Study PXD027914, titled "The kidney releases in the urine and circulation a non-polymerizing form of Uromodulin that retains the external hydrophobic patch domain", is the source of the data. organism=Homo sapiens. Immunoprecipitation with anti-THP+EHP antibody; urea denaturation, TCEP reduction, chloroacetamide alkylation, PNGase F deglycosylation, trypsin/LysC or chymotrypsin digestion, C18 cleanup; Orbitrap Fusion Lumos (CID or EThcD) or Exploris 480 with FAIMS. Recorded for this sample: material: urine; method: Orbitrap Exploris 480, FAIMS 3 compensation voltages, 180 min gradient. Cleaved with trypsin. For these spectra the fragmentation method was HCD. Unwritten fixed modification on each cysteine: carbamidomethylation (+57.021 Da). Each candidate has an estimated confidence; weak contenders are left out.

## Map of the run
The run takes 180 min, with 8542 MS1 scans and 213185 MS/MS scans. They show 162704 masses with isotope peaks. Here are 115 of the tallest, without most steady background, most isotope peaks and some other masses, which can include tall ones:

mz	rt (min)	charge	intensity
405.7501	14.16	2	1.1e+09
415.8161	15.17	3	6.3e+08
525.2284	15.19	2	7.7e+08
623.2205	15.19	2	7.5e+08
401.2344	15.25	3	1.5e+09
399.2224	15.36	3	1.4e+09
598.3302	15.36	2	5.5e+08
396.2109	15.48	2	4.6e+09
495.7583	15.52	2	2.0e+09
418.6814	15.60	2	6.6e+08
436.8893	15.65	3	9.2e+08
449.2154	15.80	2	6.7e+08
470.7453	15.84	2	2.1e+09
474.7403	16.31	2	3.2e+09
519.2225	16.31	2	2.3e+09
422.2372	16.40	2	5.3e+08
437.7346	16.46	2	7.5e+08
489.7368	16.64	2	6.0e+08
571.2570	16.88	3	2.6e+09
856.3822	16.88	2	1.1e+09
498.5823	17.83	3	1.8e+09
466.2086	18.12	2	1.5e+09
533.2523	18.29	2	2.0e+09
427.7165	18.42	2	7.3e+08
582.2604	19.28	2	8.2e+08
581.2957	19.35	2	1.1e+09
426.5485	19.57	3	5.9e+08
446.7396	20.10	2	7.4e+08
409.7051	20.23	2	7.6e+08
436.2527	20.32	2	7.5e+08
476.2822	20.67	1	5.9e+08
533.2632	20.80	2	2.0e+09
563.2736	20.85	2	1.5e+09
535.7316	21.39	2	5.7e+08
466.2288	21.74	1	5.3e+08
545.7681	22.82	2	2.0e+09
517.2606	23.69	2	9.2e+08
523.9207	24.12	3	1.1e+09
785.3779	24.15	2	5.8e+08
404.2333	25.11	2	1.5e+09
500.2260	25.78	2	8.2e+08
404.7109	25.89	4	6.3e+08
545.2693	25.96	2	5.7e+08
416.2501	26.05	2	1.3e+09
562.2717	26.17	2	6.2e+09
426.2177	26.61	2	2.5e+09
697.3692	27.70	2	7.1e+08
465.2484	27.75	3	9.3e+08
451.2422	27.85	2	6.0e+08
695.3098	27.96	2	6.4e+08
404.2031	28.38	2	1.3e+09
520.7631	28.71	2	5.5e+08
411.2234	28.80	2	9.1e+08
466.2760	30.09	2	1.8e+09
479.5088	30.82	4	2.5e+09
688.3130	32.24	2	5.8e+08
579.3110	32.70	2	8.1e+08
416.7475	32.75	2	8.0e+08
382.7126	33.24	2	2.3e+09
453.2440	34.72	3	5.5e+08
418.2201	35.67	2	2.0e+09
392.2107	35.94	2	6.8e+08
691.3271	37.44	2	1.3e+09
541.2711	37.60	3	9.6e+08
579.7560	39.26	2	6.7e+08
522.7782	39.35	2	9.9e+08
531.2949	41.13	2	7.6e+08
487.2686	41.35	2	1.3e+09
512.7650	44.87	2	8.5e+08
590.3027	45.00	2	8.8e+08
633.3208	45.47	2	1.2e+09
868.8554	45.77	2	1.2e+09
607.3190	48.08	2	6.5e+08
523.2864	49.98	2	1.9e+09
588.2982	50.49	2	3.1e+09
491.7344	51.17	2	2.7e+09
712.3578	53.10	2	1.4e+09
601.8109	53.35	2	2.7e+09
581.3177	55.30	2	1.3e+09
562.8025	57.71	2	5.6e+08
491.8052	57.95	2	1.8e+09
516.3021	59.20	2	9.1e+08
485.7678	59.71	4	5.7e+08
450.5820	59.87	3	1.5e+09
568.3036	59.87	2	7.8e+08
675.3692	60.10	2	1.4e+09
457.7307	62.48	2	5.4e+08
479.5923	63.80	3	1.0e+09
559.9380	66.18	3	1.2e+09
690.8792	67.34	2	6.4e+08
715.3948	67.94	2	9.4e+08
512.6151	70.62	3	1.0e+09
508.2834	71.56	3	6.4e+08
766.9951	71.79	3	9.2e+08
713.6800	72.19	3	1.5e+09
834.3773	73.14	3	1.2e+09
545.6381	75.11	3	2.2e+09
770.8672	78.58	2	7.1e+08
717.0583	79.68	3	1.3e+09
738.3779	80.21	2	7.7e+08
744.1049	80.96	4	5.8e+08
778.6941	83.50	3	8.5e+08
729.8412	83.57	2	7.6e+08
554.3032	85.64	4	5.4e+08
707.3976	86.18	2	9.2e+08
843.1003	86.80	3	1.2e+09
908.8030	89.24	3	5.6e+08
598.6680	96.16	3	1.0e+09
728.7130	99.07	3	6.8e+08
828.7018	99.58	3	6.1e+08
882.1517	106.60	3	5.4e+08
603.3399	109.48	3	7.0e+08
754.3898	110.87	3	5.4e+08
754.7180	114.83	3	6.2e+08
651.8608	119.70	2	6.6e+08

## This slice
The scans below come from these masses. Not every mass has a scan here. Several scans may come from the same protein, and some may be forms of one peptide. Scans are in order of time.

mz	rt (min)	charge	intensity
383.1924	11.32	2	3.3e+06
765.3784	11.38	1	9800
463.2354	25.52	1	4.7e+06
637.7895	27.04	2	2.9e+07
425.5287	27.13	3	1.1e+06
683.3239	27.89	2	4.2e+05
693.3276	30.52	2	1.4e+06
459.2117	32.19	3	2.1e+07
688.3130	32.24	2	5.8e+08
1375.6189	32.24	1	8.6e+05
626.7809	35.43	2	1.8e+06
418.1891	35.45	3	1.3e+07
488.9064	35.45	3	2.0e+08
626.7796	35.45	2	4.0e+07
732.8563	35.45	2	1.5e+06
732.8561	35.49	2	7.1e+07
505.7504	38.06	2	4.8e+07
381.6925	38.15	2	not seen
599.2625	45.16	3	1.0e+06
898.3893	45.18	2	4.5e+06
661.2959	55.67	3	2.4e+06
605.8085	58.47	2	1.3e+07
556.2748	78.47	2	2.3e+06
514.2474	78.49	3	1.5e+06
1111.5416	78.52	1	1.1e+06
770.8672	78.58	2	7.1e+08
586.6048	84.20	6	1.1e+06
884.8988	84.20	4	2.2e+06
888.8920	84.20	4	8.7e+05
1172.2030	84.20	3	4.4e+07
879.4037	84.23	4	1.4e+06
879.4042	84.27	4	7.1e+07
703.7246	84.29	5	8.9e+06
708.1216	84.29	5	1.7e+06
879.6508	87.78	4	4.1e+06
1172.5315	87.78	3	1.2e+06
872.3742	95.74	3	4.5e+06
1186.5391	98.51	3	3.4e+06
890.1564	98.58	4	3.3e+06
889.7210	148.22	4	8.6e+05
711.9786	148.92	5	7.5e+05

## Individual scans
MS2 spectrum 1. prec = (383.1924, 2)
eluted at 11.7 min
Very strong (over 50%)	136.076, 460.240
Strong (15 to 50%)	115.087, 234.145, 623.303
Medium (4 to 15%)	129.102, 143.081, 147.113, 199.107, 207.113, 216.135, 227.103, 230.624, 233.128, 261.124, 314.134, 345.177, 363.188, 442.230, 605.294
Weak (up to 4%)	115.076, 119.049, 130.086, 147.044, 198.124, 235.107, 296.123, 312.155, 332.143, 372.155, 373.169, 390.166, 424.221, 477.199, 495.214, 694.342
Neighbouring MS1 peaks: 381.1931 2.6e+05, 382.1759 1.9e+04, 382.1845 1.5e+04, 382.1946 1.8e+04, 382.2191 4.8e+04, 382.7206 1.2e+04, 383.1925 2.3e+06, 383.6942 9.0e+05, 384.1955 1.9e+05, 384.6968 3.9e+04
Annotation: 147.113 -> y1+ +K | 234.145 -> y2+ +S | 363.188 -> y3+ +E | 460.240 -> y4+ +P | 230.624 -> y4++ | 623.303 -> y5+ +Y | 312.155 -> y5++ | 694.342 -> y6+ +A | 143.081 -> b2+ +AA | 129.102 -> y1-H2O+ | 130.086 -> y1-NH3+ | 216.135 -> y2-H2O+ | 345.177 -> y3-H2O+ | 442.230 -> y4-H2O+ | 605.294 -> y5-H2O+ | 115.087 -> a2+ | 199.107 -> internal PE-CO | 207.113 -> internal AY-CO | 227.103 -> internal PE | 233.128 -> internal YP-CO | 235.107 -> internal AY | 261.124 -> internal YP | 296.123 -> internal PES-H2O | 314.134 -> internal PES | 372.155 -> internal YPE-H2O | 390.166 -> internal YPE | 477.199 -> internal YPES | 136.076 -> immonium Y
Match: AAYPESK
Reliability: 99%
Source protein: Immunoglobulin heavy constant alpha 1 (IGHA1, P01876)

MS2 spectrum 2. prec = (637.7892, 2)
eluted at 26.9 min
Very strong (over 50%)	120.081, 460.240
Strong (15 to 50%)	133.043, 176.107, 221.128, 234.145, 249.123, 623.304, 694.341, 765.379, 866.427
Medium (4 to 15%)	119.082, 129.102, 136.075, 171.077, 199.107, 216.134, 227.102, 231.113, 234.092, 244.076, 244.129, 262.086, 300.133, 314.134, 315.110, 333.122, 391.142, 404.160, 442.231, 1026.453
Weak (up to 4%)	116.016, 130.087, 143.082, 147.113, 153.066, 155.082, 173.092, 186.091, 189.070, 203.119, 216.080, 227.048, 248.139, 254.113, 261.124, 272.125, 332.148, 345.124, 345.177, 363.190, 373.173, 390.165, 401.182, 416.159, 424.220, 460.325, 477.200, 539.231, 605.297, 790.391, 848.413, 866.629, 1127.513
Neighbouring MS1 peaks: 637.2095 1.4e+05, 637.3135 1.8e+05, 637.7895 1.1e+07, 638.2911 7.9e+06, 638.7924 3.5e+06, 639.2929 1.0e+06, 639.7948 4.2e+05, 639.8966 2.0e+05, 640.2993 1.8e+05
Against scan 1, the neutral mass is about 509.19 Da heavier. Recurring here: that scan's y1+, y2+, y3+, y4+, y5+ and y6+.
Annotation: 147.113 -> y1+ +K | 234.145 -> y2+ +S | 363.190 -> y3+ +E | 460.240 -> y4+ +P | 623.304 -> y5+ +Y | 694.341 -> y6+ +A | 765.379 -> y7+ +A | 866.427 -> y8+ +T | 1026.453 -> y9+ +C | 1127.513 -> y10+ +T | 249.123 -> b2+ +FT | 129.102 -> y1-H2O+ | 130.087 -> y1-NH3+ | 216.134 -> y2-H2O+ | 345.177 -> y3-H2O+ | 442.231 -> y4-H2O+ | 605.297 -> y5-H2O+ | 848.413 -> y8-H2O+ | 231.113 -> b2-H2O+ | 391.142 -> b3-H2O+ | 221.128 -> a2+ | 143.082 -> internal AA | 155.082 -> internal TA-H2O | 173.092 -> internal TA | 199.107 -> internal PE-CO | 227.102 -> internal PE | 234.092 -> internal TC-CO | 244.076 -> internal TC-H2O | 244.129 -> internal TAA | 261.124 -> internal YP | 262.086 -> internal TC | 314.134 -> internal PES | 315.110 -> internal CTA-H2O | 333.122 -> internal CTA | 390.165 -> internal YPE | 404.160 -> internal CTAA | 477.200 -> internal YPES | 120.081 -> immonium F | 133.043 -> immonium C(cam) | 136.075 -> immonium Y
Match: FTCTAAYPESK
Reliability: 99%
Source protein: Immunoglobulin heavy constant alpha 1 (IGHA1, P01876)

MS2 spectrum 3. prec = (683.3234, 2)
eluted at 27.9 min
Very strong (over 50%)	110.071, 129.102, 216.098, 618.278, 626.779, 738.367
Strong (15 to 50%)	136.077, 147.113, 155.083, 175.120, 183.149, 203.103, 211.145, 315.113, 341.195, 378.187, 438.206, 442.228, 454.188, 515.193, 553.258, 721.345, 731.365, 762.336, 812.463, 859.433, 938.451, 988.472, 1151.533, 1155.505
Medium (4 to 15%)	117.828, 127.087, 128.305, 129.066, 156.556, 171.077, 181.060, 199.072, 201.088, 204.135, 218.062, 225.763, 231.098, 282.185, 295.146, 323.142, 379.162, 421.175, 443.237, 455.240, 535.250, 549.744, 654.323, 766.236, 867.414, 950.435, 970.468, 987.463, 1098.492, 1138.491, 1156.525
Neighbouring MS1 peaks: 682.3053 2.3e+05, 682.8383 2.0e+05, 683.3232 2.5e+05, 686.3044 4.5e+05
Annotation: 147.113 -> y1+ +K | 204.135 -> y2+ +G | 341.195 -> y3+ +H | 455.240 -> y4+ +N | 738.367 -> y6+ +PW | 867.414 -> y7+ +E | 938.451 -> y8+ +A | 1098.492 -> y9+ +C | 549.744 -> y9++ | 1155.505 -> y10+ +G | 626.779 -> y11++ +P | 211.145 -> b2+ +LP | 129.102 -> y1-H2O+ | 438.206 -> y4-NH3+ | 721.345 -> y6-NH3+ | 183.149 -> a2+ | 127.087 -> internal PG-CO | 155.083 -> internal PG | 201.088 -> internal AE | 218.062 -> internal GC | 315.113 -> internal PGC | 515.193 -> internal PGCAE | 110.071 -> immonium H
Match: LPGCAEPWNHGK
Reliability: 99%
Source protein: Immunoglobulin heavy constant alpha 1 (IGHA1, P01876)

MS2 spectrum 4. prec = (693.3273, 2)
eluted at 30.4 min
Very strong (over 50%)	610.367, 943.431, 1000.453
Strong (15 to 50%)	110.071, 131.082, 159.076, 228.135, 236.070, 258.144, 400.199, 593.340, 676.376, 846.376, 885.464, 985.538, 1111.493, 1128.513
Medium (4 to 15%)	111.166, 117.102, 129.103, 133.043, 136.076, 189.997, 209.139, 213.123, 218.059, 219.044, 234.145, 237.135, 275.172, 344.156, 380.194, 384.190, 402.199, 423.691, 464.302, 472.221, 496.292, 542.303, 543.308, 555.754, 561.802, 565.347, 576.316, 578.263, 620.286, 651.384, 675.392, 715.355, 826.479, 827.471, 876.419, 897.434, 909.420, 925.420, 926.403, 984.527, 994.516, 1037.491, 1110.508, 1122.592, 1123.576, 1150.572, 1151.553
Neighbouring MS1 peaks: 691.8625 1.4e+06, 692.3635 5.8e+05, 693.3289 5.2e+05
Annotation: 236.070 -> y2+ +CG | 620.286 -> y5+ +RDL | 846.376 -> y7+ +PE | 423.691 -> y7++ | 943.431 -> y8+ +P | 472.221 -> y8++ | 1000.453 -> y9+ +G | 1128.513 -> y10+ +Q | 159.076 -> b2+ +SA | 258.144 -> b3+ +V | 1037.491 -> b10+ | 1150.572 -> b11+ +L | 218.059 -> y2-H2O+ | 925.420 -> y8-H2O+ | 926.403 -> y8-NH3+ | 1110.508 -> y10-H2O+ | 1111.493 -> y10-NH3+ | 555.754 -> y10-H2O++ | 131.082 -> a2+ | 1122.592 -> a11+ | 228.135 -> internal VQ | 380.194 -> internal QGPP | 133.043 -> immonium C(cam)
Match: SAVQGPPERDLCG
Reliability: 99%
Source protein: Immunoglobulin heavy constant alpha 1 (IGHA1, P01876) (or a close relative)

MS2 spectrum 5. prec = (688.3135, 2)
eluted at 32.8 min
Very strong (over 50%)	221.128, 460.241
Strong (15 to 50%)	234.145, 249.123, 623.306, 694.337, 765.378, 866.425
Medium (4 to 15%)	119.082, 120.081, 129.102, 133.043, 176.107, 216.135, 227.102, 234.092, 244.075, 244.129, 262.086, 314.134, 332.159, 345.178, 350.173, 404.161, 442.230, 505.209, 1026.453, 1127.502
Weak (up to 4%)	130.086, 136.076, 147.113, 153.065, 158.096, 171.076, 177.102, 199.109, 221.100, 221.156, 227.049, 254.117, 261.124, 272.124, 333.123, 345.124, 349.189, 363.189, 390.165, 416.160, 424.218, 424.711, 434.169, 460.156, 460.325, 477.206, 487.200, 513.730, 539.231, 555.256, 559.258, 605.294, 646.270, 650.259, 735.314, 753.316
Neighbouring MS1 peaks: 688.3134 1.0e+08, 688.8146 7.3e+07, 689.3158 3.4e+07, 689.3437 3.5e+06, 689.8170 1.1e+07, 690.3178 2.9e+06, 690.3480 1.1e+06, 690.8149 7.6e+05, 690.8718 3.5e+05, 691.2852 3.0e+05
Compared with scan 2, this peptide measures about 101.05 Da heavier. The peaks in common include scan 2's y3+, y4+, y5+, y6+, y7+, y8+, y9+ and y10+. Shifted by that mass: that scan's b2+ to 350.173 (b3+ here).
Annotation: 147.113 -> y1+ +K | 234.145 -> y2+ +S | 363.189 -> y3+ +E | 460.241 -> y4+ +P | 623.306 -> y5+ +Y | 694.337 -> y6+ +A | 765.378 -> y7+ +A | 866.425 -> y8+ +T | 1026.453 -> y9+ +C | 513.730 -> y9++ | 1127.502 -> y10+ +T | 249.123 -> b2+ +TF | 350.173 -> b3+ +T | 753.316 -> b7+ | 129.102 -> y1-H2O+ | 130.086 -> y1-NH3+ | 216.135 -> y2-H2O+ | 345.178 -> y3-H2O+ | 442.230 -> y4-H2O+ | 605.294 -> y5-H2O+ | 424.711 -> y8-H2O++ | 555.256 -> y10-H2O++ | 332.159 -> b3-H2O+ | 735.314 -> b7-H2O+ | 221.128 -> a2+ | 199.109 -> internal PE-CO | 227.102 -> internal PE | 234.092 -> internal TC-CO | 244.075 -> internal TC-H2O | 244.129 -> internal TAA | 261.124 -> internal YP | 262.086 -> internal TC | 314.134 -> internal PES | 333.123 -> internal CTA | 390.165 -> internal YPE | 404.161 -> internal CTAA | 434.169 -> internal TCTA | 120.081 -> immonium F | 133.043 -> immonium C(cam) | 136.076 -> immonium Y
Match: TFTCTAAYPESK
Reliability: 99%
Source protein: Immunoglobulin heavy constant alpha 1 (IGHA1, P01876)

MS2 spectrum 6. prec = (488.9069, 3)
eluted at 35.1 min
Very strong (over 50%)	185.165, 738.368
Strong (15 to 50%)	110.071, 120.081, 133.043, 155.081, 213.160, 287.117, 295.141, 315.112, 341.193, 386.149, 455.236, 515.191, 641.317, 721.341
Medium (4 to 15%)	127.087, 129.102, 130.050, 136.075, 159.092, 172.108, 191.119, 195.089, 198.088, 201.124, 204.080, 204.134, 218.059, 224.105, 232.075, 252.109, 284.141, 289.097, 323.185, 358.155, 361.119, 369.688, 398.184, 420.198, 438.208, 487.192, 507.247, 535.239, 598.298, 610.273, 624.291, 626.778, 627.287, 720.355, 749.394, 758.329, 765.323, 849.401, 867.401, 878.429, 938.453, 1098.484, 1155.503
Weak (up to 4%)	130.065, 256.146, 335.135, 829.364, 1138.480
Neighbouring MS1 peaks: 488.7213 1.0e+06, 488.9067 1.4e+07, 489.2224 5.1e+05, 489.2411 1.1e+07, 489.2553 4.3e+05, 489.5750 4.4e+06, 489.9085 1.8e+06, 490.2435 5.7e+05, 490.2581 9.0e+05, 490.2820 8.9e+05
Relative to scan 3, the neutral mass is about 99.07 Da heavier. Shared peaks include that scan's y3+, y4+, y6+, y7+, y8+, y9+, y10+ and y11++.
Annotation: 204.134 -> y2+ +GK | 341.193 -> y3+ +H | 455.236 -> y4+ +N | 641.317 -> y5+ +W | 738.368 -> y6+ +P | 369.688 -> y6++ | 867.401 -> y7+ +E | 938.453 -> y8+ +A | 1098.484 -> y9+ +C | 1155.503 -> y10+ +G | 626.778 -> y11++ +P | 213.160 -> b2+ +VL | 598.298 -> b6+ | 129.102 -> y1-H2O+ | 323.185 -> y3-H2O+ | 438.208 -> y4-NH3+ | 624.291 -> y5-NH3+ | 721.341 -> y6-NH3+ | 849.401 -> y7-H2O+ | 1138.480 -> y10-NH3+ | 185.165 -> a2+ | 127.087 -> internal PG-CO | 155.081 -> internal PG | 195.089 -> internal HG | 204.080 -> internal CA-CO | 218.059 -> internal GC | 232.075 -> internal CA | 252.109 -> internal NH | 256.146 -> internal PW-CO | 284.141 -> internal PW | 289.097 -> internal GCA | 315.112 -> internal PGC | 361.119 -> internal CAE | 386.149 -> internal PGCA | 398.184 -> internal PWN | 515.191 -> internal PGCAE | 535.239 -> internal PWNH | 110.071 -> immonium H | 133.043 -> immonium C(cam) | 159.092 -> immonium W
Match: VLPGCAEPWNHGK
Reliability: 99%
Source protein: Immunoglobulin heavy constant alpha 1 (IGHA1, P01876)

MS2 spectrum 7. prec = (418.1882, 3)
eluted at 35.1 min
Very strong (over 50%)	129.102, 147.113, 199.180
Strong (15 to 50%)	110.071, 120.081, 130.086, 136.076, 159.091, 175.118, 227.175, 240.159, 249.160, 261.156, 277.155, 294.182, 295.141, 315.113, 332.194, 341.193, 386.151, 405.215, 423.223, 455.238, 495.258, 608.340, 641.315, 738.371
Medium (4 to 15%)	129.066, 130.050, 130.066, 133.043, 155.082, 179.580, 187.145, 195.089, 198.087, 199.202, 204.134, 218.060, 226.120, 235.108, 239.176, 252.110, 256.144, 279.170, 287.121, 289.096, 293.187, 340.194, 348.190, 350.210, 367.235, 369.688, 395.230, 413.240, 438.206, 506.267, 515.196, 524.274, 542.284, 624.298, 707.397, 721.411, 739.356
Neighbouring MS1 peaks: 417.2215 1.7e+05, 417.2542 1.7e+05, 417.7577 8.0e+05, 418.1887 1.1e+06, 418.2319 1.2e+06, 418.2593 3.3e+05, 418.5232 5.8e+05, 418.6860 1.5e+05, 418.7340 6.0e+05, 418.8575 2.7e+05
Against scan 3, this peptide measures about 113.09 Da lighter. Shared peaks include that scan's y1+, y2+, y3+, y4+ and y6+.
Annotation: 147.113 -> y1+ +K | 204.134 -> y2+ +G | 341.193 -> y3+ +H | 455.238 -> y4+ +N | 641.315 -> y5+ +W | 738.371 -> y6+ +P | 369.688 -> y6++ | 155.082 -> b2+ +PG | 315.113 -> b3+ +C | 386.151 -> b4+ +A | 515.196 -> b5+ +E | 129.102 -> y1-H2O+ | 130.086 -> y1-NH3+ | 438.206 -> y4-NH3+ | 624.298 -> y5-NH3+ | 287.121 -> a3+ | 289.096 -> internal GCA | 110.071 -> immonium H | 133.043 -> immonium C(cam) | 159.091 -> immonium W
Match: PGCAEPWNHGK
Reliability: 99%
Source protein: Immunoglobulin heavy constant alpha 1 (IGHA1, P01876)

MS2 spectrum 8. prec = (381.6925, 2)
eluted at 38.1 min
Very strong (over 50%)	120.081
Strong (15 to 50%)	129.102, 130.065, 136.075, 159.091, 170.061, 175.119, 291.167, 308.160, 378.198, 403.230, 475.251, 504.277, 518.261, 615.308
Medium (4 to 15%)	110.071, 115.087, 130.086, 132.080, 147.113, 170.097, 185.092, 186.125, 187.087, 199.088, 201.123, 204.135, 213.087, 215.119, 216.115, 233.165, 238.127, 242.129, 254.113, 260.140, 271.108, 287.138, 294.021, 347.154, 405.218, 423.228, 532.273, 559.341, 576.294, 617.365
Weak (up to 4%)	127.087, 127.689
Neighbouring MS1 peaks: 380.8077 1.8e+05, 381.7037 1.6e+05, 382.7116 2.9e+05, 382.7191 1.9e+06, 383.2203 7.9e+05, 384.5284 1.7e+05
Annotation: 147.113 -> y1+ +K | 204.135 -> y2+ +G | 291.167 -> y3+ +S | 378.198 -> y4+ +S | 475.251 -> y5+ +P | 238.127 -> y5++ | 576.294 -> y6+ +T | 129.102 -> y1-H2O+ | 130.086 -> y1-NH3+ | 186.125 -> y2-H2O+ | 260.140 -> a2+ | 159.091 -> immonium W
Match: WTPSSGK
Reliability: 99%
Source protein: Immunoglobulin heavy constant alpha 1 (IGHA1, P01876) (or a close relative)

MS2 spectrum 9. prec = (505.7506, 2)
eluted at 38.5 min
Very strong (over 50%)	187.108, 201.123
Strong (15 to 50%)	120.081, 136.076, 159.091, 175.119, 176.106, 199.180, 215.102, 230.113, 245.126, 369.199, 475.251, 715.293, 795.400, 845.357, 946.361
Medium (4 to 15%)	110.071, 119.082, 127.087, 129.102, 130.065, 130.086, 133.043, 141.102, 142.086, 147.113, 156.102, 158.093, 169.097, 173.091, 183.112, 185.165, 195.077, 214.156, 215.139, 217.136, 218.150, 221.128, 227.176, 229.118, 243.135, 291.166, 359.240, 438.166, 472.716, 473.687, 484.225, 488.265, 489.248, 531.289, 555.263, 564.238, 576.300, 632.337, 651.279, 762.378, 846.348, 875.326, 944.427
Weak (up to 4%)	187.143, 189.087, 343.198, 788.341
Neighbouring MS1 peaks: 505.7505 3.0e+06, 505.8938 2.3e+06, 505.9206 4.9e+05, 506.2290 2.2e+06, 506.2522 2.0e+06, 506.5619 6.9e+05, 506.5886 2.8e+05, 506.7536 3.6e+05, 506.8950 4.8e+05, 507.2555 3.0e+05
Relative to scan 8, this peptide measures about 248.12 Da heavier. The peaks in common include that scan's y1+, y3+, y5+ and y6+.
Annotation: 147.113 -> y1+ +K | 291.166 -> y3+ +SG | 475.251 -> y5+ +PS | 576.300 -> y6+ +T | 762.378 -> y7+ +W | 129.102 -> y1-H2O+ | 130.086 -> y1-NH3+ | 187.108 -> y2-NH3+ | 221.128 -> a2+ | 120.081 -> immonium F | 159.091 -> immonium W
Match: FTWTPSSGK
Reliability: 99%
Source protein: Immunoglobulin heavy constant alpha 1 (IGHA1, P01876) (or a close relative)

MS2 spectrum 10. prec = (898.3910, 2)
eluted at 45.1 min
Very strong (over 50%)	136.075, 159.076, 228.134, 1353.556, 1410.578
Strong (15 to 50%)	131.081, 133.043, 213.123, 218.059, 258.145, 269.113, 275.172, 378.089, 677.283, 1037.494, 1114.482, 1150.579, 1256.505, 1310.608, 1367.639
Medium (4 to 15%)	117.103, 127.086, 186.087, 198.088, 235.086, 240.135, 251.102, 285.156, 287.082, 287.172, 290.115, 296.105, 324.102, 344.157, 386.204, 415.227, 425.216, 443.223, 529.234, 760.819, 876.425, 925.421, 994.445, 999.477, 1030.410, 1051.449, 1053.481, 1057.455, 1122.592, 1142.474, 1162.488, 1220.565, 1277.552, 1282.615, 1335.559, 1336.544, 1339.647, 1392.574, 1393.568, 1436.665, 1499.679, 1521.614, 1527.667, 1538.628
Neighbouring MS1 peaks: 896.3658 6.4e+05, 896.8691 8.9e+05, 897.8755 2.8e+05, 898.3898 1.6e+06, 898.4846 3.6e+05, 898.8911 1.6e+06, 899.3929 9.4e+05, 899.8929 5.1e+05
Against scan 4, this peptide measures about 410.13 Da heavier. Shared peaks include scan 4's b2+, b3+, b10+ and b11+. Shifted by that mass, divided by the ion's charge: scan 4's y5+ to 1030.410 (y8+ here), y7+ to 1256.505 (y10+ here), y8+ to 1353.556 (y11+ here), y8++ to 677.283 (y11++ here), y9+ to 1410.578 (y12+ here).
Annotation: 269.113 -> y2+ +YS | 1030.410 -> y8+ | 1256.505 -> y10+ +PE | 1353.556 -> y11+ +P | 677.283 -> y11++ | 1410.578 -> y12+ +G | 1538.628 -> y13+ +Q | 159.076 -> b2+ +SA | 258.145 -> b3+ +V | 386.204 -> b4+ +Q | 443.223 -> b5+ +G | 1037.494 -> b10+ | 1150.579 -> b11+ +L | 1310.608 -> b12+ +C | 1367.639 -> b13+ +G | 1527.667 -> b14+ +C | 251.102 -> y2-H2O+ | 1335.559 -> y11-H2O+ | 1336.544 -> y11-NH3+ | 1392.574 -> y12-H2O+ | 1393.568 -> y12-NH3+ | 1521.614 -> y13-NH3+ | 760.819 -> y13-H2O++ | 240.135 -> b3-H2O+ | 425.216 -> b5-H2O+ | 131.081 -> a2+ | 415.227 -> a5+ | 1122.592 -> a11+ | 1282.615 -> a12+ | 1339.647 -> a13+ | 1499.679 -> a14+ | 186.087 -> internal QG | 218.059 -> internal CG | 228.134 -> internal VQ | 285.156 -> internal VQG | 296.105 -> internal CY-CO | 324.102 -> internal CY | 378.089 -> internal CGC | 133.043 -> immonium C(cam) | 136.075 -> immonium Y
Match: SAVQGPPERDLCGCYS
Reliability: 99%
Source protein: Immunoglobulin heavy constant alpha 1 (IGHA1, P01876) (or a close relative)

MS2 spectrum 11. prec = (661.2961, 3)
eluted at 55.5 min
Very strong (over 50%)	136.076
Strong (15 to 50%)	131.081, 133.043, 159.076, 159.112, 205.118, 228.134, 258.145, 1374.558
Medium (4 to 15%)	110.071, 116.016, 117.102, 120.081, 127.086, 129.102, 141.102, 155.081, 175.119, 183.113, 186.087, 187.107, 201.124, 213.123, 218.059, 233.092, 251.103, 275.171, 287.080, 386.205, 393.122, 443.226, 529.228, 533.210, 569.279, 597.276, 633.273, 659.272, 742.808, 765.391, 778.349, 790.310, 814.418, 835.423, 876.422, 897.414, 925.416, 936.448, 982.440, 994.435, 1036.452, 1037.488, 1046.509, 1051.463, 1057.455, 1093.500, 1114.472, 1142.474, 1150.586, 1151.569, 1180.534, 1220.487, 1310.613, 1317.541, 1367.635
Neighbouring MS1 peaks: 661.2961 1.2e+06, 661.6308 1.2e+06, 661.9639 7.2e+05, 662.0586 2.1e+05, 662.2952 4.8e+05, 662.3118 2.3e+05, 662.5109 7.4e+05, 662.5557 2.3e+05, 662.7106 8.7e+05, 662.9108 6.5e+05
Against scan 10, this peptide measures about 186.10 Da heavier. The peaks in common include scan 10's b2+, b3+, b4+, b5+, b10+, b11+, b12+ and b13+.
Annotation: 205.118 -> y2+ +VS | 159.076 -> b2+ +SA | 258.145 -> b3+ +V | 386.205 -> b4+ +Q | 443.226 -> b5+ +G | 1037.488 -> b10+ | 1150.586 -> b11+ +L | 1310.613 -> b12+ +C | 1367.635 -> b13+ +G | 187.107 -> y2-H2O+ | 131.081 -> a2+ | 133.043 -> immonium C(cam) | 136.076 -> immonium Y
Match: SAVQGPPERDLCGCYSVS
Reliability: 99%
Source protein: Immunoglobulin heavy constant alpha 1 (IGHA1, P01876) (or a close relative)

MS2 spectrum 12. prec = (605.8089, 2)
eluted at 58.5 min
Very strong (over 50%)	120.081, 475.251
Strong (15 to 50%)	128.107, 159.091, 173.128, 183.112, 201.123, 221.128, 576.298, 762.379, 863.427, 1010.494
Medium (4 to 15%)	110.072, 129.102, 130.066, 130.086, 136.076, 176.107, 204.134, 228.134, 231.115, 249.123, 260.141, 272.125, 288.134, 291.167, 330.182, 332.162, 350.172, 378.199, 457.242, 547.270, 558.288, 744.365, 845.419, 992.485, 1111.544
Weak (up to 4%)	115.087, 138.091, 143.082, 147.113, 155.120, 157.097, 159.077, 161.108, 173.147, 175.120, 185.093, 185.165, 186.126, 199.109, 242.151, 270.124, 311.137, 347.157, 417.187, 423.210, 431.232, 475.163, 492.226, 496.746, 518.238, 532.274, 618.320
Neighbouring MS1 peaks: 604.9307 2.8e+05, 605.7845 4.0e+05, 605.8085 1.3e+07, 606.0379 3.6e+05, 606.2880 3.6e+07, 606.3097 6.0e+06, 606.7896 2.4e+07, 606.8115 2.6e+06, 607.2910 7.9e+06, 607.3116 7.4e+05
Against scan 9, this peptide measures about 200.12 Da heavier. Recurring here: scan 9's y1+, y3+, y5+, y6+ and y7+.
Annotation: 147.113 -> y1+ +K | 204.134 -> y2+ +G | 291.167 -> y3+ +S | 378.199 -> y4+ +S | 475.251 -> y5+ +P | 576.298 -> y6+ +T | 762.379 -> y7+ +W | 863.427 -> y8+ +T | 1010.494 -> y9+ +F | 1111.544 -> y10+ +T | 201.123 -> b2+ +VT | 129.102 -> y1-H2O+ | 130.086 -> y1-NH3+ | 457.242 -> y5-H2O+ | 558.288 -> y6-H2O+ | 744.365 -> y7-H2O+ | 845.419 -> y8-H2O+ | 423.210 -> y8-H2O++ | 992.485 -> y9-H2O+ | 496.746 -> y9-H2O++ | 547.270 -> y10-H2O++ | 183.112 -> b2-H2O+ | 330.182 -> b3-H2O+ | 431.232 -> b4-H2O+ | 173.128 -> a2+ | 157.097 -> internal PS-CO | 185.093 -> internal PS | 199.109 -> internal TP | 221.128 -> internal TF-CO | 231.115 -> internal TF-H2O | 249.123 -> internal TF | 260.141 -> internal TW-CO | 270.124 -> internal TW-H2O | 272.125 -> internal PSS | 288.134 -> internal TW | 332.162 -> internal TFT-H2O | 350.172 -> internal TFT | 120.081 -> immonium F | 159.091 -> immonium W
Match: VTFTWTPSSGK
Reliability: 99%
Source protein: Immunoglobulin heavy constant alpha 1 (IGHA1, P01876)

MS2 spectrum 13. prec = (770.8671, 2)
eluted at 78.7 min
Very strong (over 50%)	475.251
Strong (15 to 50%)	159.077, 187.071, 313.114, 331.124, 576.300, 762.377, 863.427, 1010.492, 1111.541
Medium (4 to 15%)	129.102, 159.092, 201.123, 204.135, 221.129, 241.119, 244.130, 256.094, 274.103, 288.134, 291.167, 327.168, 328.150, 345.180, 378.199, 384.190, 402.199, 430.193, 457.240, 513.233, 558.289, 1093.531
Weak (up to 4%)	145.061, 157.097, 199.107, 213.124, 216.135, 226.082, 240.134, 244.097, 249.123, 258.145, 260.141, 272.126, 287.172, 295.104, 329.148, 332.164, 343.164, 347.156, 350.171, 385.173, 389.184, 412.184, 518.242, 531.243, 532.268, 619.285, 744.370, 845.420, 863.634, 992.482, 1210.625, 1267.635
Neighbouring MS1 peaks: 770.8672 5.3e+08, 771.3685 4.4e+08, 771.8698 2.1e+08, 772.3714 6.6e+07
Against scan 12, this peptide measures about 330.12 Da heavier. Recurring here: that scan's y3+, y4+, y5+, y6+, y7+, y8+, y9+ and y10+. Moved by the same mass: scan 12's b2+ to 531.243 (b6+ here).
Annotation: 204.135 -> y2+ +GK | 291.167 -> y3+ +S | 378.199 -> y4+ +S | 475.251 -> y5+ +P | 576.300 -> y6+ +T | 762.377 -> y7+ +W | 863.427 -> y8+ +T | 1010.492 -> y9+ +F | 1111.541 -> y10+ +T | 1210.625 -> y11+ +V | 1267.635 -> y12+ +G | 187.071 -> b2+ +DA | 274.103 -> b3+ +S | 331.124 -> b4+ +G | 430.193 -> b5+ +V | 531.243 -> b6+ +T | 129.102 -> y1-H2O+ | 457.240 -> y5-H2O+ | 558.289 -> y6-H2O+ | 744.370 -> y7-H2O+ | 845.420 -> y8-H2O+ | 992.482 -> y9-H2O+ | 1093.531 -> y10-H2O+ | 256.094 -> b3-H2O+ | 313.114 -> b4-H2O+ | 412.184 -> b5-H2O+ | 513.233 -> b6-H2O+ | 159.077 -> a2+ | 402.199 -> a5+ | 145.061 -> internal SG | 157.097 -> internal GV | 199.107 -> internal TP | 201.123 -> internal VT | 221.129 -> internal TF-CO | 240.134 -> internal GVT-H2O | 244.130 -> internal SGV | 249.123 -> internal TF | 258.145 -> internal GVT | 260.141 -> internal TW-CO | 272.126 -> internal PSS | 288.134 -> internal TW | 329.148 -> internal PSSG | 332.164 -> internal TFT-H2O | 345.180 -> internal SGVT | 350.171 -> internal TFT | 389.184 -> internal TWT | 159.092 -> immonium W
Match: DASGVTFTWTPSSGK
Reliability: 99%
Source protein: Immunoglobulin heavy constant alpha 1 (IGHA1, P01876)

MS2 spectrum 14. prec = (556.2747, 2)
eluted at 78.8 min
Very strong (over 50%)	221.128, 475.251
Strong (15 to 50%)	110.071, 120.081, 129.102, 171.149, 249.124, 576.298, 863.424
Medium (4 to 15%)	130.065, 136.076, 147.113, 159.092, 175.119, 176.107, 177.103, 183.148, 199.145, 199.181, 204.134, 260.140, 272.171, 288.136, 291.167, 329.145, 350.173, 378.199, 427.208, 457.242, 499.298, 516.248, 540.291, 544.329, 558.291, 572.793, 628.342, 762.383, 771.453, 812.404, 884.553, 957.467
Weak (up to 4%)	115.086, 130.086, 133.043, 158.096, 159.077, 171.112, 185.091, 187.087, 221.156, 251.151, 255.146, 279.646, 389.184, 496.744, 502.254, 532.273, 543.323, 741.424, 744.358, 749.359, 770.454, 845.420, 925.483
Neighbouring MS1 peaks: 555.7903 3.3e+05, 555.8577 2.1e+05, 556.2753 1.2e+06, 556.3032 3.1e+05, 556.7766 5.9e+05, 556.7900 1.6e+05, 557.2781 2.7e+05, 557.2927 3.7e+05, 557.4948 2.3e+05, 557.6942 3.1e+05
Against scan 12, this peptide measures about 99.07 Da lighter. Shared peaks include that scan's y1+, y2+, y3+, y4+, y5+, y6+, y7+ and y8+.
Annotation: 147.113 -> y1+ +K | 204.134 -> y2+ +G | 291.167 -> y3+ +S | 378.199 -> y4+ +S | 475.251 -> y5+ +P | 576.298 -> y6+ +T | 762.383 -> y7+ +W | 863.424 -> y8+ +T | 249.124 -> b2+ +TF | 350.173 -> b3+ +T | 129.102 -> y1-H2O+ | 130.086 -> y1-NH3+ | 457.242 -> y5-H2O+ | 558.291 -> y6-H2O+ | 279.646 -> y6-H2O++ | 744.358 -> y7-H2O+ | 845.420 -> y8-H2O+ | 496.744 -> y9-H2O++ | 221.128 -> a2+ | 185.091 -> internal PS | 260.140 -> internal TW-CO | 288.136 -> internal TW | 329.145 -> internal PSSG | 389.184 -> internal TWT | 120.081 -> immonium F | 159.092 -> immonium W
Match: TFTWTPSSGK
Reliability: 99%
Source protein: Immunoglobulin heavy constant alpha 1 (IGHA1, P01876) (or a close relative)

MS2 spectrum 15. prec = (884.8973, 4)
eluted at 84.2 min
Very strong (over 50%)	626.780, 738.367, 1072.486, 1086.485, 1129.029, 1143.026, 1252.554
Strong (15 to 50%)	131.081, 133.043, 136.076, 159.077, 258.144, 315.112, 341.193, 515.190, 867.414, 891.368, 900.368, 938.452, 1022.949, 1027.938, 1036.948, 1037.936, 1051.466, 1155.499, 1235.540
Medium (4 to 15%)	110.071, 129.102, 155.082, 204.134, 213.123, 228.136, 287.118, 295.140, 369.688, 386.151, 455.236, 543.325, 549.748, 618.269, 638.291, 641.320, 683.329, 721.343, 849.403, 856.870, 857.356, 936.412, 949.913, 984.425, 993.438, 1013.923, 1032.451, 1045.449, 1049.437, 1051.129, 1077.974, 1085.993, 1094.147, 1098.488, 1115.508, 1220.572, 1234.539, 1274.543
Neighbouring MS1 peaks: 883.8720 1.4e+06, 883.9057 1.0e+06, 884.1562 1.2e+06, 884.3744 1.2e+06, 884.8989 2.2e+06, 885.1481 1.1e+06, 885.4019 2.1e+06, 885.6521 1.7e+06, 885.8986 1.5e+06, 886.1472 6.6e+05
Compared with scan 6, the neutral mass is about 2071.86 Da heavier. The peaks in common include scan 6's y5+, y6+, y6++, y7+, y8+, y9+, y10+ and y11++.
Annotation: 204.134 -> y2+ +GK | 341.193 -> y3+ +H | 455.236 -> y4+ +N | 641.320 -> y5+ +W | 738.367 -> y6+ +P | 369.688 -> y6++ | 867.414 -> y7+ +E | 938.452 -> y8+ +A | 1098.488 -> y9+ +C | 549.748 -> y9++ | 1155.499 -> y10+ +G | 1252.554 -> y11+ +P | 626.780 -> y11++ | 683.329 -> y12++ +L | 1051.129 -> y28+++ | 159.077 -> b2+ +SA | 258.144 -> b3+ +V | 856.870 -> b15++ | 900.368 -> b16++ +S | 949.913 -> b17++ +V | 993.438 -> b18++ +S | 1036.948 -> b19++ +S | 1086.485 -> b20++ +V | 1143.026 -> b21++ +L | 129.102 -> y1-H2O+ | 721.343 -> y6-NH3+ | 849.403 -> y7-H2O+ | 1234.539 -> y11-H2O+ | 1235.540 -> y11-NH3+ | 618.269 -> y11-NH3++ | 891.368 -> b16-H2O++ | 984.425 -> b18-H2O++ | 1027.938 -> b19-H2O++ | 1077.974 -> b20-NH3++ | 131.081 -> a2+ | 155.082 -> internal GP | 228.136 -> internal VQ | 315.112 -> internal PGC | 386.151 -> internal PGCA | 515.190 -> internal PGCAE | 110.071 -> immonium H | 133.043 -> immonium C(cam) | 136.076 -> immonium Y | 1051.466 -> y28+++ isotope
Match: SAVQGPPERDLCGCYSVSSVLPGCAEPWNHGK + a sodium ion in place of a proton (+21.982 Da) (site open)
Reliability: 90%
Source protein: Immunoglobulin heavy constant alpha 1 (IGHA1, P01876)

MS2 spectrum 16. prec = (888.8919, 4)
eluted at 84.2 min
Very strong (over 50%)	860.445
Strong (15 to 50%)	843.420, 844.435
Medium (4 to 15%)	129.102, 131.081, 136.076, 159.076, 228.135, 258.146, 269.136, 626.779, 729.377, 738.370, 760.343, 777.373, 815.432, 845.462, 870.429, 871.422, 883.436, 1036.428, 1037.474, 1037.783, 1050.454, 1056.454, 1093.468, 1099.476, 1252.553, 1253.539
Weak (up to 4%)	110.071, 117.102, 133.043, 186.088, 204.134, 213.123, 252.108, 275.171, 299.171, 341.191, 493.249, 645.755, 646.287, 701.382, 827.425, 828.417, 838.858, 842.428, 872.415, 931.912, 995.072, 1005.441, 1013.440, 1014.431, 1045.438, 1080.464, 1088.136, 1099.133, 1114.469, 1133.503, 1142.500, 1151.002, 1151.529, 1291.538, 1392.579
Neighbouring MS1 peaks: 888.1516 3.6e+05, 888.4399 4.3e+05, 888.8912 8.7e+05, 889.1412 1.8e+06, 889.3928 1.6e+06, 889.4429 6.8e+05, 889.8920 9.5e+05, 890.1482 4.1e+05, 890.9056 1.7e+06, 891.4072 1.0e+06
Annotation: no ion series assigned
Match: unassigned

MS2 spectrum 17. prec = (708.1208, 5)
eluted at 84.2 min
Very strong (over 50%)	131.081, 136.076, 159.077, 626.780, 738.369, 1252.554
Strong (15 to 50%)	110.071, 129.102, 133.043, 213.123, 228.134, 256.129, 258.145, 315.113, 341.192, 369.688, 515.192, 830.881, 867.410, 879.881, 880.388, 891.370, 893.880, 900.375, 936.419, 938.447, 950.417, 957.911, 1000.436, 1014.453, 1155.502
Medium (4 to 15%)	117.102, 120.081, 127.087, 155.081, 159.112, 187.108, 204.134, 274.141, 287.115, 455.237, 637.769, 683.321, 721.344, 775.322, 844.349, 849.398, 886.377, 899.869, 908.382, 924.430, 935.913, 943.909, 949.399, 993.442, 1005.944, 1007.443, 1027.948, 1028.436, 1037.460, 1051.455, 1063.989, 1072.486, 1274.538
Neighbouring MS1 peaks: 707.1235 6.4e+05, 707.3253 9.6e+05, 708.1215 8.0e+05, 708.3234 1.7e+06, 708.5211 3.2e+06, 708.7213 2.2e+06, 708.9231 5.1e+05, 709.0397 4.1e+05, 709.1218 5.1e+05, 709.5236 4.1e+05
Annotation: 204.134 -> y2+ +GK | 341.192 -> y3+ +H | 455.237 -> y4+ +N | 738.369 -> y6+ +PW | 369.688 -> y6++ | 867.410 -> y7+ +E | 938.447 -> y8+ +A | 1155.502 -> y10+ +GC | 1252.554 -> y11+ +P | 626.780 -> y11++ | 683.321 -> y12++ +L | 159.077 -> b2+ +SA | 258.145 -> b3+ +V | 775.322 -> b14++ | 900.375 -> b16++ +YS | 129.102 -> y1-H2O+ | 187.108 -> y2-NH3+ | 721.344 -> y6-NH3+ | 849.398 -> y7-H2O+ | 891.370 -> b16-H2O++ | 1028.436 -> b19-NH3++ | 131.081 -> a2+ | 127.087 -> internal GP-CO | 155.081 -> internal GP | 228.134 -> internal VQ | 256.129 -> internal SVS-H2O | 274.141 -> internal SVS | 315.113 -> internal PGC | 515.192 -> internal PGCAE | 110.071 -> immonium H | 133.043 -> immonium C(cam) | 136.076 -> immonium Y
Match: SAVQGPPERDLCGCYSVSSVLPGCAEPWNHGK with a sodium ion in place of a proton (+21.982 Da) (unlocalised)
Reliability: 40%
Source protein: Immunoglobulin heavy constant alpha 1 (IGHA1, P01876), if the peptide is right

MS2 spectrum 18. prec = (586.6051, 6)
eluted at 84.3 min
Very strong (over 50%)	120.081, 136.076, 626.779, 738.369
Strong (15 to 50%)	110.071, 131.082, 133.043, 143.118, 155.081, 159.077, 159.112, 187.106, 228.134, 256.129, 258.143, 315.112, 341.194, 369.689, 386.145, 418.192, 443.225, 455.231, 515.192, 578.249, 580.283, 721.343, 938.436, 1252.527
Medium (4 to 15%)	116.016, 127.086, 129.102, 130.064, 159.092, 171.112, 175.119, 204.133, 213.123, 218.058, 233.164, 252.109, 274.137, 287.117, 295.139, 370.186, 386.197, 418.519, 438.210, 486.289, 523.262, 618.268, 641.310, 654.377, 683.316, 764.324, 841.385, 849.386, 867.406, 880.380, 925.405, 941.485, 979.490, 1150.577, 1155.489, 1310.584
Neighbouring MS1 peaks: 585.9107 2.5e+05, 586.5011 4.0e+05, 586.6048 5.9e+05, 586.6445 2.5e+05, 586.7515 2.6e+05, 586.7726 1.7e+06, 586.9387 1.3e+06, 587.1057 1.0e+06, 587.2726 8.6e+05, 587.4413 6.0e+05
Compared with scan 15, this peptide measures about 21.97 Da lighter. Shared peaks include that scan's y6+, y6++, y7+, y8+, y10+, y11+, y11++ and y12++.
Annotation: 204.133 -> y2+ +GK | 341.194 -> y3+ +H | 455.231 -> y4+ +N | 641.310 -> y5+ +W | 738.369 -> y6+ +P | 369.689 -> y6++ | 867.406 -> y7+ +E | 938.436 -> y8+ +A | 1155.489 -> y10+ +GC | 578.249 -> y10++ | 1252.527 -> y11+ +P | 626.779 -> y11++ | 418.192 -> y11+++ | 683.316 -> y12++ +L | 159.077 -> b2+ +SA | 258.143 -> b3+ +V | 386.197 -> b4+ +Q | 443.225 -> b5+ +G | 1150.577 -> b11+ | 1310.584 -> b12+ +C | 764.324 -> b14++ +GC | 129.102 -> y1-H2O+ | 187.106 -> y2-NH3+ | 438.210 -> y4-NH3+ | 721.343 -> y6-NH3+ | 849.386 -> y7-H2O+ | 618.268 -> y11-NH3++ | 880.380 -> b16-H2O++ | 131.082 -> a2+ | 127.086 -> internal GP-CO | 143.118 -> internal AV-CO | 155.081 -> internal GP | 171.112 -> internal AV | 218.058 -> internal CG | 228.134 -> internal VQ | 252.109 -> internal NH | 256.129 -> internal SVS-H2O | 274.137 -> internal SVS | 315.112 -> internal PGC | 386.145 -> internal PGCA | 515.192 -> internal PGCAE | 110.071 -> immonium H | 133.043 -> immonium C(cam) | 136.076 -> immonium Y | 159.092 -> immonium W
Match: SAVQGPPERDLCGCYSVSSVLPGCAEPWNHGK
Reliability: 99%
Source protein: Immunoglobulin heavy constant alpha 1 (IGHA1, P01876)

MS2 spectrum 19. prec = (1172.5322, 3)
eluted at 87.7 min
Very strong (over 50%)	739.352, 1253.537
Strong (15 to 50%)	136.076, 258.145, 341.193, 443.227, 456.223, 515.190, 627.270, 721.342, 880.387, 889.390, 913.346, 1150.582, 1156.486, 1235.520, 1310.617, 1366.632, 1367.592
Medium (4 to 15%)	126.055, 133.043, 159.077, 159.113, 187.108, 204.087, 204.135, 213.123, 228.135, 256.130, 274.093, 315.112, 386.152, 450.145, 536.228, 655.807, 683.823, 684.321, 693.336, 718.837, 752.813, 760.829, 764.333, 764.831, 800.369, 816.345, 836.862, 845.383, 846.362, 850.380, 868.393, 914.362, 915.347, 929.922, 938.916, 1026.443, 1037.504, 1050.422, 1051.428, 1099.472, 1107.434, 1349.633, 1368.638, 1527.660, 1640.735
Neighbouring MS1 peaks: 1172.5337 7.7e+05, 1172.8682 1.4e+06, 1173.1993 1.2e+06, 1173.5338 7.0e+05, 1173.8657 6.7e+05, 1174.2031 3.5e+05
Compared with scan 18, this peptide measures about 0.99 Da heavier. Shared peaks include scan 18's b2+, b3+, b5+, b11+, b14++, y2+ and y3+. Moved by the same mass: scan 18's y4+ to 456.223, y6+ to 739.352, y7+ to 868.393, y10+ to 1156.486, y11+ to 1253.537.
Annotation: 204.135 -> y2+ +GK | 341.193 -> y3+ +H | 456.223 -> y4+ +N[+0.9840] | 739.352 -> y6+ +PW | 868.393 -> y7+ +E | 1099.472 -> y9+ +CA | 1156.486 -> y10+ +G | 1253.537 -> y11+ +P | 627.270 -> y11++ | 1366.632 -> y12+ +L | 683.823 -> y12++ | 159.077 -> b2+ +SA | 258.145 -> b3+ +V | 443.227 -> b5+ +QG | 1037.504 -> b10+ | 1150.582 -> b11+ +L | 1310.617 -> b12+ +C | 655.807 -> b12++ | 684.321 -> b13++ +G | 1527.660 -> b14+ +C | 764.333 -> b14++ | 889.390 -> b16++ +YS | 938.916 -> b17++ +V | 187.108 -> y2-NH3+ | 850.380 -> y7-H2O+ | 1235.520 -> y11-H2O+ | 1349.633 -> b13-H2O+ | 836.862 -> b15-H2O++ | 880.387 -> b16-H2O++ | 929.922 -> b17-H2O++ | 228.135 -> internal VQ | 315.112 -> internal PGC | 386.152 -> internal PGCA | 515.190 -> internal PGCAE | 536.228 -> internal PWN[+0.9840]H | 133.043 -> immonium C(cam) | 136.076 -> immonium Y | 764.831 -> b14++ isotope
Match: SAVQGPPERDLCGCYSVSSVLPGCAEPWN[+0.9840]HGK
Reliability: 99%
Source protein: Immunoglobulin heavy constant alpha 1 (IGHA1, P01876)

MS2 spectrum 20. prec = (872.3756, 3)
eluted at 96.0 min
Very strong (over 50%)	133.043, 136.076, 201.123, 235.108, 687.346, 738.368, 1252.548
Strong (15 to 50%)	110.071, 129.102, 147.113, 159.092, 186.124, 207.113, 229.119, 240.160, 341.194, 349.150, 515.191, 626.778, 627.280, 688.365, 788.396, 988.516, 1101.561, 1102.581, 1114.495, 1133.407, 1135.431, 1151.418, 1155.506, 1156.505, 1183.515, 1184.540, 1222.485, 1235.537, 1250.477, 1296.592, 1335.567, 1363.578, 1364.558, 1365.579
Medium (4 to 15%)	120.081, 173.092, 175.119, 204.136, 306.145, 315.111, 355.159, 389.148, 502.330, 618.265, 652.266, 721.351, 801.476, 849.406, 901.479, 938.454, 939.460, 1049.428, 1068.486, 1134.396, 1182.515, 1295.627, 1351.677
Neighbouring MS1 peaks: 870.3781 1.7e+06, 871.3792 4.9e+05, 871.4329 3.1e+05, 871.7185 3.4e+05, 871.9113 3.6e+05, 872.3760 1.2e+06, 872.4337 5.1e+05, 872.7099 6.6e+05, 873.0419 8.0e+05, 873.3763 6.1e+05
Annotation: no ion series assigned
Match: no confident match

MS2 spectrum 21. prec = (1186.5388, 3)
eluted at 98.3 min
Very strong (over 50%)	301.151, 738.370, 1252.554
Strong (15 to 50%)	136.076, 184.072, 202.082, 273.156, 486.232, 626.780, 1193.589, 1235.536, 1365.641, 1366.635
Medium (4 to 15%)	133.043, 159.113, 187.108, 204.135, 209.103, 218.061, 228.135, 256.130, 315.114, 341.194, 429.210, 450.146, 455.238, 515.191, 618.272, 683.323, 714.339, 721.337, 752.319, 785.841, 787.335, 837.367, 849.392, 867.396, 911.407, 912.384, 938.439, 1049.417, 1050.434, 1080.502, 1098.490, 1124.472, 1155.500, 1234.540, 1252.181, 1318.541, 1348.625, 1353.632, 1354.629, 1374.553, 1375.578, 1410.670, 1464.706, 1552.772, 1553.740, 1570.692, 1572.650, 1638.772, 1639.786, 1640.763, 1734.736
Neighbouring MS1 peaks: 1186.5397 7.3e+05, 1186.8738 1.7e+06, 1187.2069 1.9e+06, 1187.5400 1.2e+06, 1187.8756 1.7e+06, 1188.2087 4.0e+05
Compared with scan 18, the neutral mass is about 43.01 Da heavier. Shared peaks include scan 18's y2+, y3+, y4+, y6+, y10+, y11+, y11++ and y12++. Shifted by that mass: that scan's b2+ to 202.082, b3+ to 301.151, b4+ to 429.210, b5+ to 486.232, b11+ to 1193.589.
Annotation: 204.135 -> y2+ +GK | 341.194 -> y3+ +H | 455.238 -> y4+ +N | 738.370 -> y6+ +PW | 1098.490 -> y9+ +CAE | 1155.500 -> y10+ +G | 1252.554 -> y11+ +P | 626.780 -> y11++ | 1365.641 -> y12+ +L | 683.323 -> y12++ | 1464.706 -> y13+ +V | 1638.772 -> y15+ +SS | 202.082 -> b2+ +[+43.0058]-SA | 301.151 -> b3+ +V | 429.210 -> b4+ +Q | 486.232 -> b5+ +G | 1080.502 -> b10+ | 1193.589 -> b11+ +L | 1353.632 -> b12+ +C | 785.841 -> b14++ +GC | 187.108 -> y2-NH3+ | 721.337 -> y6-NH3+ | 1234.540 -> y11-H2O+ | 1235.536 -> y11-NH3+ | 618.272 -> y11-NH3++ | 1348.625 -> y12-NH3+ | 184.072 -> b2-H2O+ | 273.156 -> a3+ | 218.061 -> internal CG | 228.135 -> internal VQ | 315.114 -> internal PGC | 515.191 -> internal PGCAE | 133.043 -> immonium C(cam) | 136.076 -> immonium Y | 1354.629 -> b12+ isotope | 1366.635 -> y12+ isotope | 1639.786 -> y15+ isotope
Match: [+43.0058]-SAVQGPPERDLCGCYSVSSVLPGCAEPWNHGK
Reliability: 90%
Source protein: Immunoglobulin heavy constant alpha 1 (IGHA1, P01876)

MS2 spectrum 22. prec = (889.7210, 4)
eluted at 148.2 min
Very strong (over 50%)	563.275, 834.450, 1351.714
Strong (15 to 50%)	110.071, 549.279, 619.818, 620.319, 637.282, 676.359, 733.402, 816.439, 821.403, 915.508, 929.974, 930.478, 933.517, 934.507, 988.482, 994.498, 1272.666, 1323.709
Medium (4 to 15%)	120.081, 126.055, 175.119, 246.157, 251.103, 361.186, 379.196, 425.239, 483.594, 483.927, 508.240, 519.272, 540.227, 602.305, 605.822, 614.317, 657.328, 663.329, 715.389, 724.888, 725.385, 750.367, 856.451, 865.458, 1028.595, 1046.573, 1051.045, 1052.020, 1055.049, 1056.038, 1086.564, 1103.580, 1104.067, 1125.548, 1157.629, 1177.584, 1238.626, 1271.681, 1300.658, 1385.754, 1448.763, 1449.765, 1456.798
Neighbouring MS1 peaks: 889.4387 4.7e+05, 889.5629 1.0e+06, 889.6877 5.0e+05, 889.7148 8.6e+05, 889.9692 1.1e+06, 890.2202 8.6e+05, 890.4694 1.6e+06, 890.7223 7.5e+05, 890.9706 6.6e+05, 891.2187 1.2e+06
Annotation: 175.119 -> y1+ +R | 246.157 -> y2+ +A | 519.272 -> y4+ +CL | 620.319 -> y5+ +T | 733.402 -> y6+ +L | 816.439 -> y7+ +T[-18.0106] | 915.508 -> y8+ +V | 1028.595 -> y9+ +L | 1157.629 -> y10+ +E | 1271.681 -> y11+ +N | 663.329 -> b6+ | 988.482 -> b9+ +PEV | 1125.548 -> b10+ +H | 563.275 -> b10++ | 1238.626 -> b11+ +L | 619.818 -> b11++ | 1351.714 -> b12+ +L | 676.359 -> b12++ | 1448.763 -> b13+ +P | 724.888 -> b13++ | 483.594 -> b13+++ | 865.458 -> b16++ +PPS | 929.974 -> b17++ +E | 994.498 -> b18++ +E | 1051.045 -> b19++ +L | 1086.564 -> b20++ +A | 602.305 -> y5-H2O+ | 715.389 -> y6-H2O+ | 856.451 -> b16-H2O++ | 1323.709 -> a12+ | 379.196 -> internal PPPS | 425.239 -> internal ELVT[-18.0106] | 508.240 -> internal PPPSE | 540.227 -> internal PPSEE | 637.282 -> internal PPPSEE | 110.071 -> immonium H | 120.081 -> immonium F | 483.927 -> b13+++ isotope | 725.385 -> b13++ isotope | 930.478 -> b17++ isotope | 1449.765 -> b13+ isotope
Match: SGNTFRPEVHLLPPPSEELALNELVT[-18.0106]LTCLAR
Reliability: 50%
Could also be: SGNTFRPEVHLLPPPSEELALNE[-18.0106]LVTLTCLAR (prob. 20%)
Source protein: Immunoglobulin heavy constant alpha 1 (IGHA1, P01876) (or a close relative), if the peptide is right

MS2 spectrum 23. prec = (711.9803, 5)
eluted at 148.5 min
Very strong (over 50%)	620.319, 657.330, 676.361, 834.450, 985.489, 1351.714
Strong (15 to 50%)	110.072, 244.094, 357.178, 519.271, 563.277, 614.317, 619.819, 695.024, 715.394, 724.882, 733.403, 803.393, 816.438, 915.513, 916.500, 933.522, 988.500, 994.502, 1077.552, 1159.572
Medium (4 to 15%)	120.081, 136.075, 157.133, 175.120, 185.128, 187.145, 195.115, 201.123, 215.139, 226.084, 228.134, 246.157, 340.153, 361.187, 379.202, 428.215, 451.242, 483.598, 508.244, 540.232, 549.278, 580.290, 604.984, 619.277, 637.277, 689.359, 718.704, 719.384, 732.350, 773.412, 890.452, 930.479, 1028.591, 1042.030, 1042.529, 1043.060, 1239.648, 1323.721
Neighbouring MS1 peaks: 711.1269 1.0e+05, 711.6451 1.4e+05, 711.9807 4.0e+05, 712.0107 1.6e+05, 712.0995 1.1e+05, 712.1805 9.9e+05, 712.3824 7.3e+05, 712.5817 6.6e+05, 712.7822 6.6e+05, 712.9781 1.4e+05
Annotation: 175.120 -> y1+ +R | 246.157 -> y2+ +A | 519.271 -> y4+ +CL | 620.319 -> y5+ +T | 733.403 -> y6+ +L | 834.450 -> y7+ +T | 933.522 -> y8+ +V | 563.277 -> b10++ | 619.819 -> b11++ +L | 1351.714 -> b12+ +L | 676.361 -> b12++ | 451.242 -> b12+++ | 724.882 -> b13++ +P | 483.598 -> b13+++ | 773.412 -> b14++ +P | 614.317 -> b17+++ +PS[-18.0106]E | 985.489 -> b18++ +E | 657.330 -> b18+++ | 1042.030 -> b19++ +L | 695.024 -> b19+++ | 1077.552 -> b20++ +A | 718.704 -> b20+++ | 715.394 -> y6-H2O+ | 816.438 -> y7-H2O+ | 915.513 -> y8-H2O+ | 916.500 -> y8-NH3+ | 1028.591 -> y9-H2O+ | 1323.721 -> a12+ | 157.133 -> internal LA-CO | 185.128 -> internal LA | 187.145 -> internal TL-CO | 195.115 -> internal PP | 201.123 -> internal VT | 215.139 -> internal TL | 226.084 -> internal NE-H2O | 228.134 -> internal LN | 244.094 -> internal NE | 357.178 -> internal LNE | 361.187 -> internal PPPS[-18.0106] | 428.215 -> internal ALNE | 619.277 -> internal PPPS[-18.0106]EE | 110.072 -> immonium H | 120.081 -> immonium F | 1042.529 -> b19++ isotope
Match: SGNTFRPEVHLLPPPS[-18.0106]EELALNELVTLTCLAR
Reliability: 35%
Could also be: SGNTFRPEVHLLPPPSE[-18.0106]ELALNELVTLTCLAR (prob. 25%); SGNTFRPEVHLLPPPSEE[-18.0106]LALNELVTLTCLAR (prob. 25%)
Source protein: Immunoglobulin heavy constant alpha 1 (IGHA1, P01876) (or a close relative)

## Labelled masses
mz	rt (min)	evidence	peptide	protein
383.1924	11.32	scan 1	AAYPESK	IGHA1
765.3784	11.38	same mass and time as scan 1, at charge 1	AAYPESK	IGHA1
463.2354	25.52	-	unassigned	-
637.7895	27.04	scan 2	FTCTAAYPESK	IGHA1
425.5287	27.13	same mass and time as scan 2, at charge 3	FTCTAAYPESK	IGHA1
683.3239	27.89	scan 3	LPGCAEPWNHGK	IGHA1
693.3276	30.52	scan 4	SAVQGPPERDLCG	IGHA1 (or a close relative)
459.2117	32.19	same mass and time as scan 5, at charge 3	TFTCTAAYPESK	IGHA1
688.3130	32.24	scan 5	TFTCTAAYPESK	IGHA1
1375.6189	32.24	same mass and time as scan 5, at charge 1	TFTCTAAYPESK	IGHA1
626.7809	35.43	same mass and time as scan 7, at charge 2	PGCAEPWNHGK	IGHA1
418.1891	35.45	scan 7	PGCAEPWNHGK	IGHA1
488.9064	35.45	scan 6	VLPGCAEPWNHGK	IGHA1
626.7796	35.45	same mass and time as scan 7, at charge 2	PGCAEPWNHGK	IGHA1
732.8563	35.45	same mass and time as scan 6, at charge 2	VLPGCAEPWNHGK	IGHA1
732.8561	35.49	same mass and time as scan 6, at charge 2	VLPGCAEPWNHGK	IGHA1
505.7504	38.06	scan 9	FTWTPSSGK	IGHA1 (or a close relative)
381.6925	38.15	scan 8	WTPSSGK	IGHA1 (or a close relative)
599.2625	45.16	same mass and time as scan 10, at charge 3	SAVQGPPERDLCGCYS	IGHA1 (or a close relative)
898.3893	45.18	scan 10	SAVQGPPERDLCGCYS	IGHA1 (or a close relative)
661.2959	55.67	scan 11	SAVQGPPERDLCGCYSVS	IGHA1 (or a close relative)
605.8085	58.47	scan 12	VTFTWTPSSGK	IGHA1
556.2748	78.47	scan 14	TFTWTPSSGK	IGHA1 (or a close relative)
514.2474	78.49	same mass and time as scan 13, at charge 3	DASGVTFTWTPSSGK	IGHA1
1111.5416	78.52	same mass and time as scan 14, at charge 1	TFTWTPSSGK	IGHA1 (or a close relative)
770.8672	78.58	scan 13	DASGVTFTWTPSSGK	IGHA1
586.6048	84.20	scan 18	SAVQGPPERDLCGCYSVSSVLPGCAEPWNHGK	IGHA1
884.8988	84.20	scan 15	SAVQGPPERDLCGCYSVSSVLPGCAEPWNHGK with a sodium ion in place of a proton (+21.982 Da); the site is not settled	IGHA1
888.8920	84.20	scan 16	unassigned	-
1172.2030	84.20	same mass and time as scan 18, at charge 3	SAVQGPPERDLCGCYSVSSVLPGCAEPWNHGK	IGHA1
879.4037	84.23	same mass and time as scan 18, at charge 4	SAVQGPPERDLCGCYSVSSVLPGCAEPWNHGK	IGHA1
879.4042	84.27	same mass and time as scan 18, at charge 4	SAVQGPPERDLCGCYSVSSVLPGCAEPWNHGK	IGHA1
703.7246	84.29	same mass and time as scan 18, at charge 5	SAVQGPPERDLCGCYSVSSVLPGCAEPWNHGK	IGHA1
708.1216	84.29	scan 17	SAVQGPPERDLCGCYSVSSVLPGCAEPWNHGK plus a sodium ion in place of a proton (+21.982 Da), site not determined (only a guess)	IGHA1, if the peptide is right
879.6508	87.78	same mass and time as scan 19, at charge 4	SAVQGPPERDLCGCYSVSSVLPGCAEPWN[+0.9840]HGK	IGHA1
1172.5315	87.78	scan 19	SAVQGPPERDLCGCYSVSSVLPGCAEPWN[+0.9840]HGK	IGHA1
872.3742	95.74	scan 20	unassigned	-
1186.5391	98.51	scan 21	[+43.0058]-SAVQGPPERDLCGCYSVSSVLPGCAEPWNHGK	IGHA1
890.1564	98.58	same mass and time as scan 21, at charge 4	[+43.0058]-SAVQGPPERDLCGCYSVSSVLPGCAEPWNHGK	IGHA1
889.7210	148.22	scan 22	SGNTFRPEVHLLPPPSEELALNELVT[-18.0106]LTCLAR (uncertain)	IGHA1 (or a close relative), if the peptide is right
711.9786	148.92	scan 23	SGNTFRPEVHLLPPPS[-18.0106]EELALNELVTLTCLAR (site uncertain)	IGHA1 (or a close relative)

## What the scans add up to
- Scans 1, 2, 3, 4, 5, 6, 7, 8, 9, 10, 11, 12, 13, 14, 15, 18, 19, 21 and 23: 16 peptides of Immunoglobulin heavy constant alpha 1 (IGHA1, P01876). These scans cover residues 154-212 and 222-253 of its 398 residues. 7 of the peptides could also come from a close relative. Scans 17 and 22 may belong here too.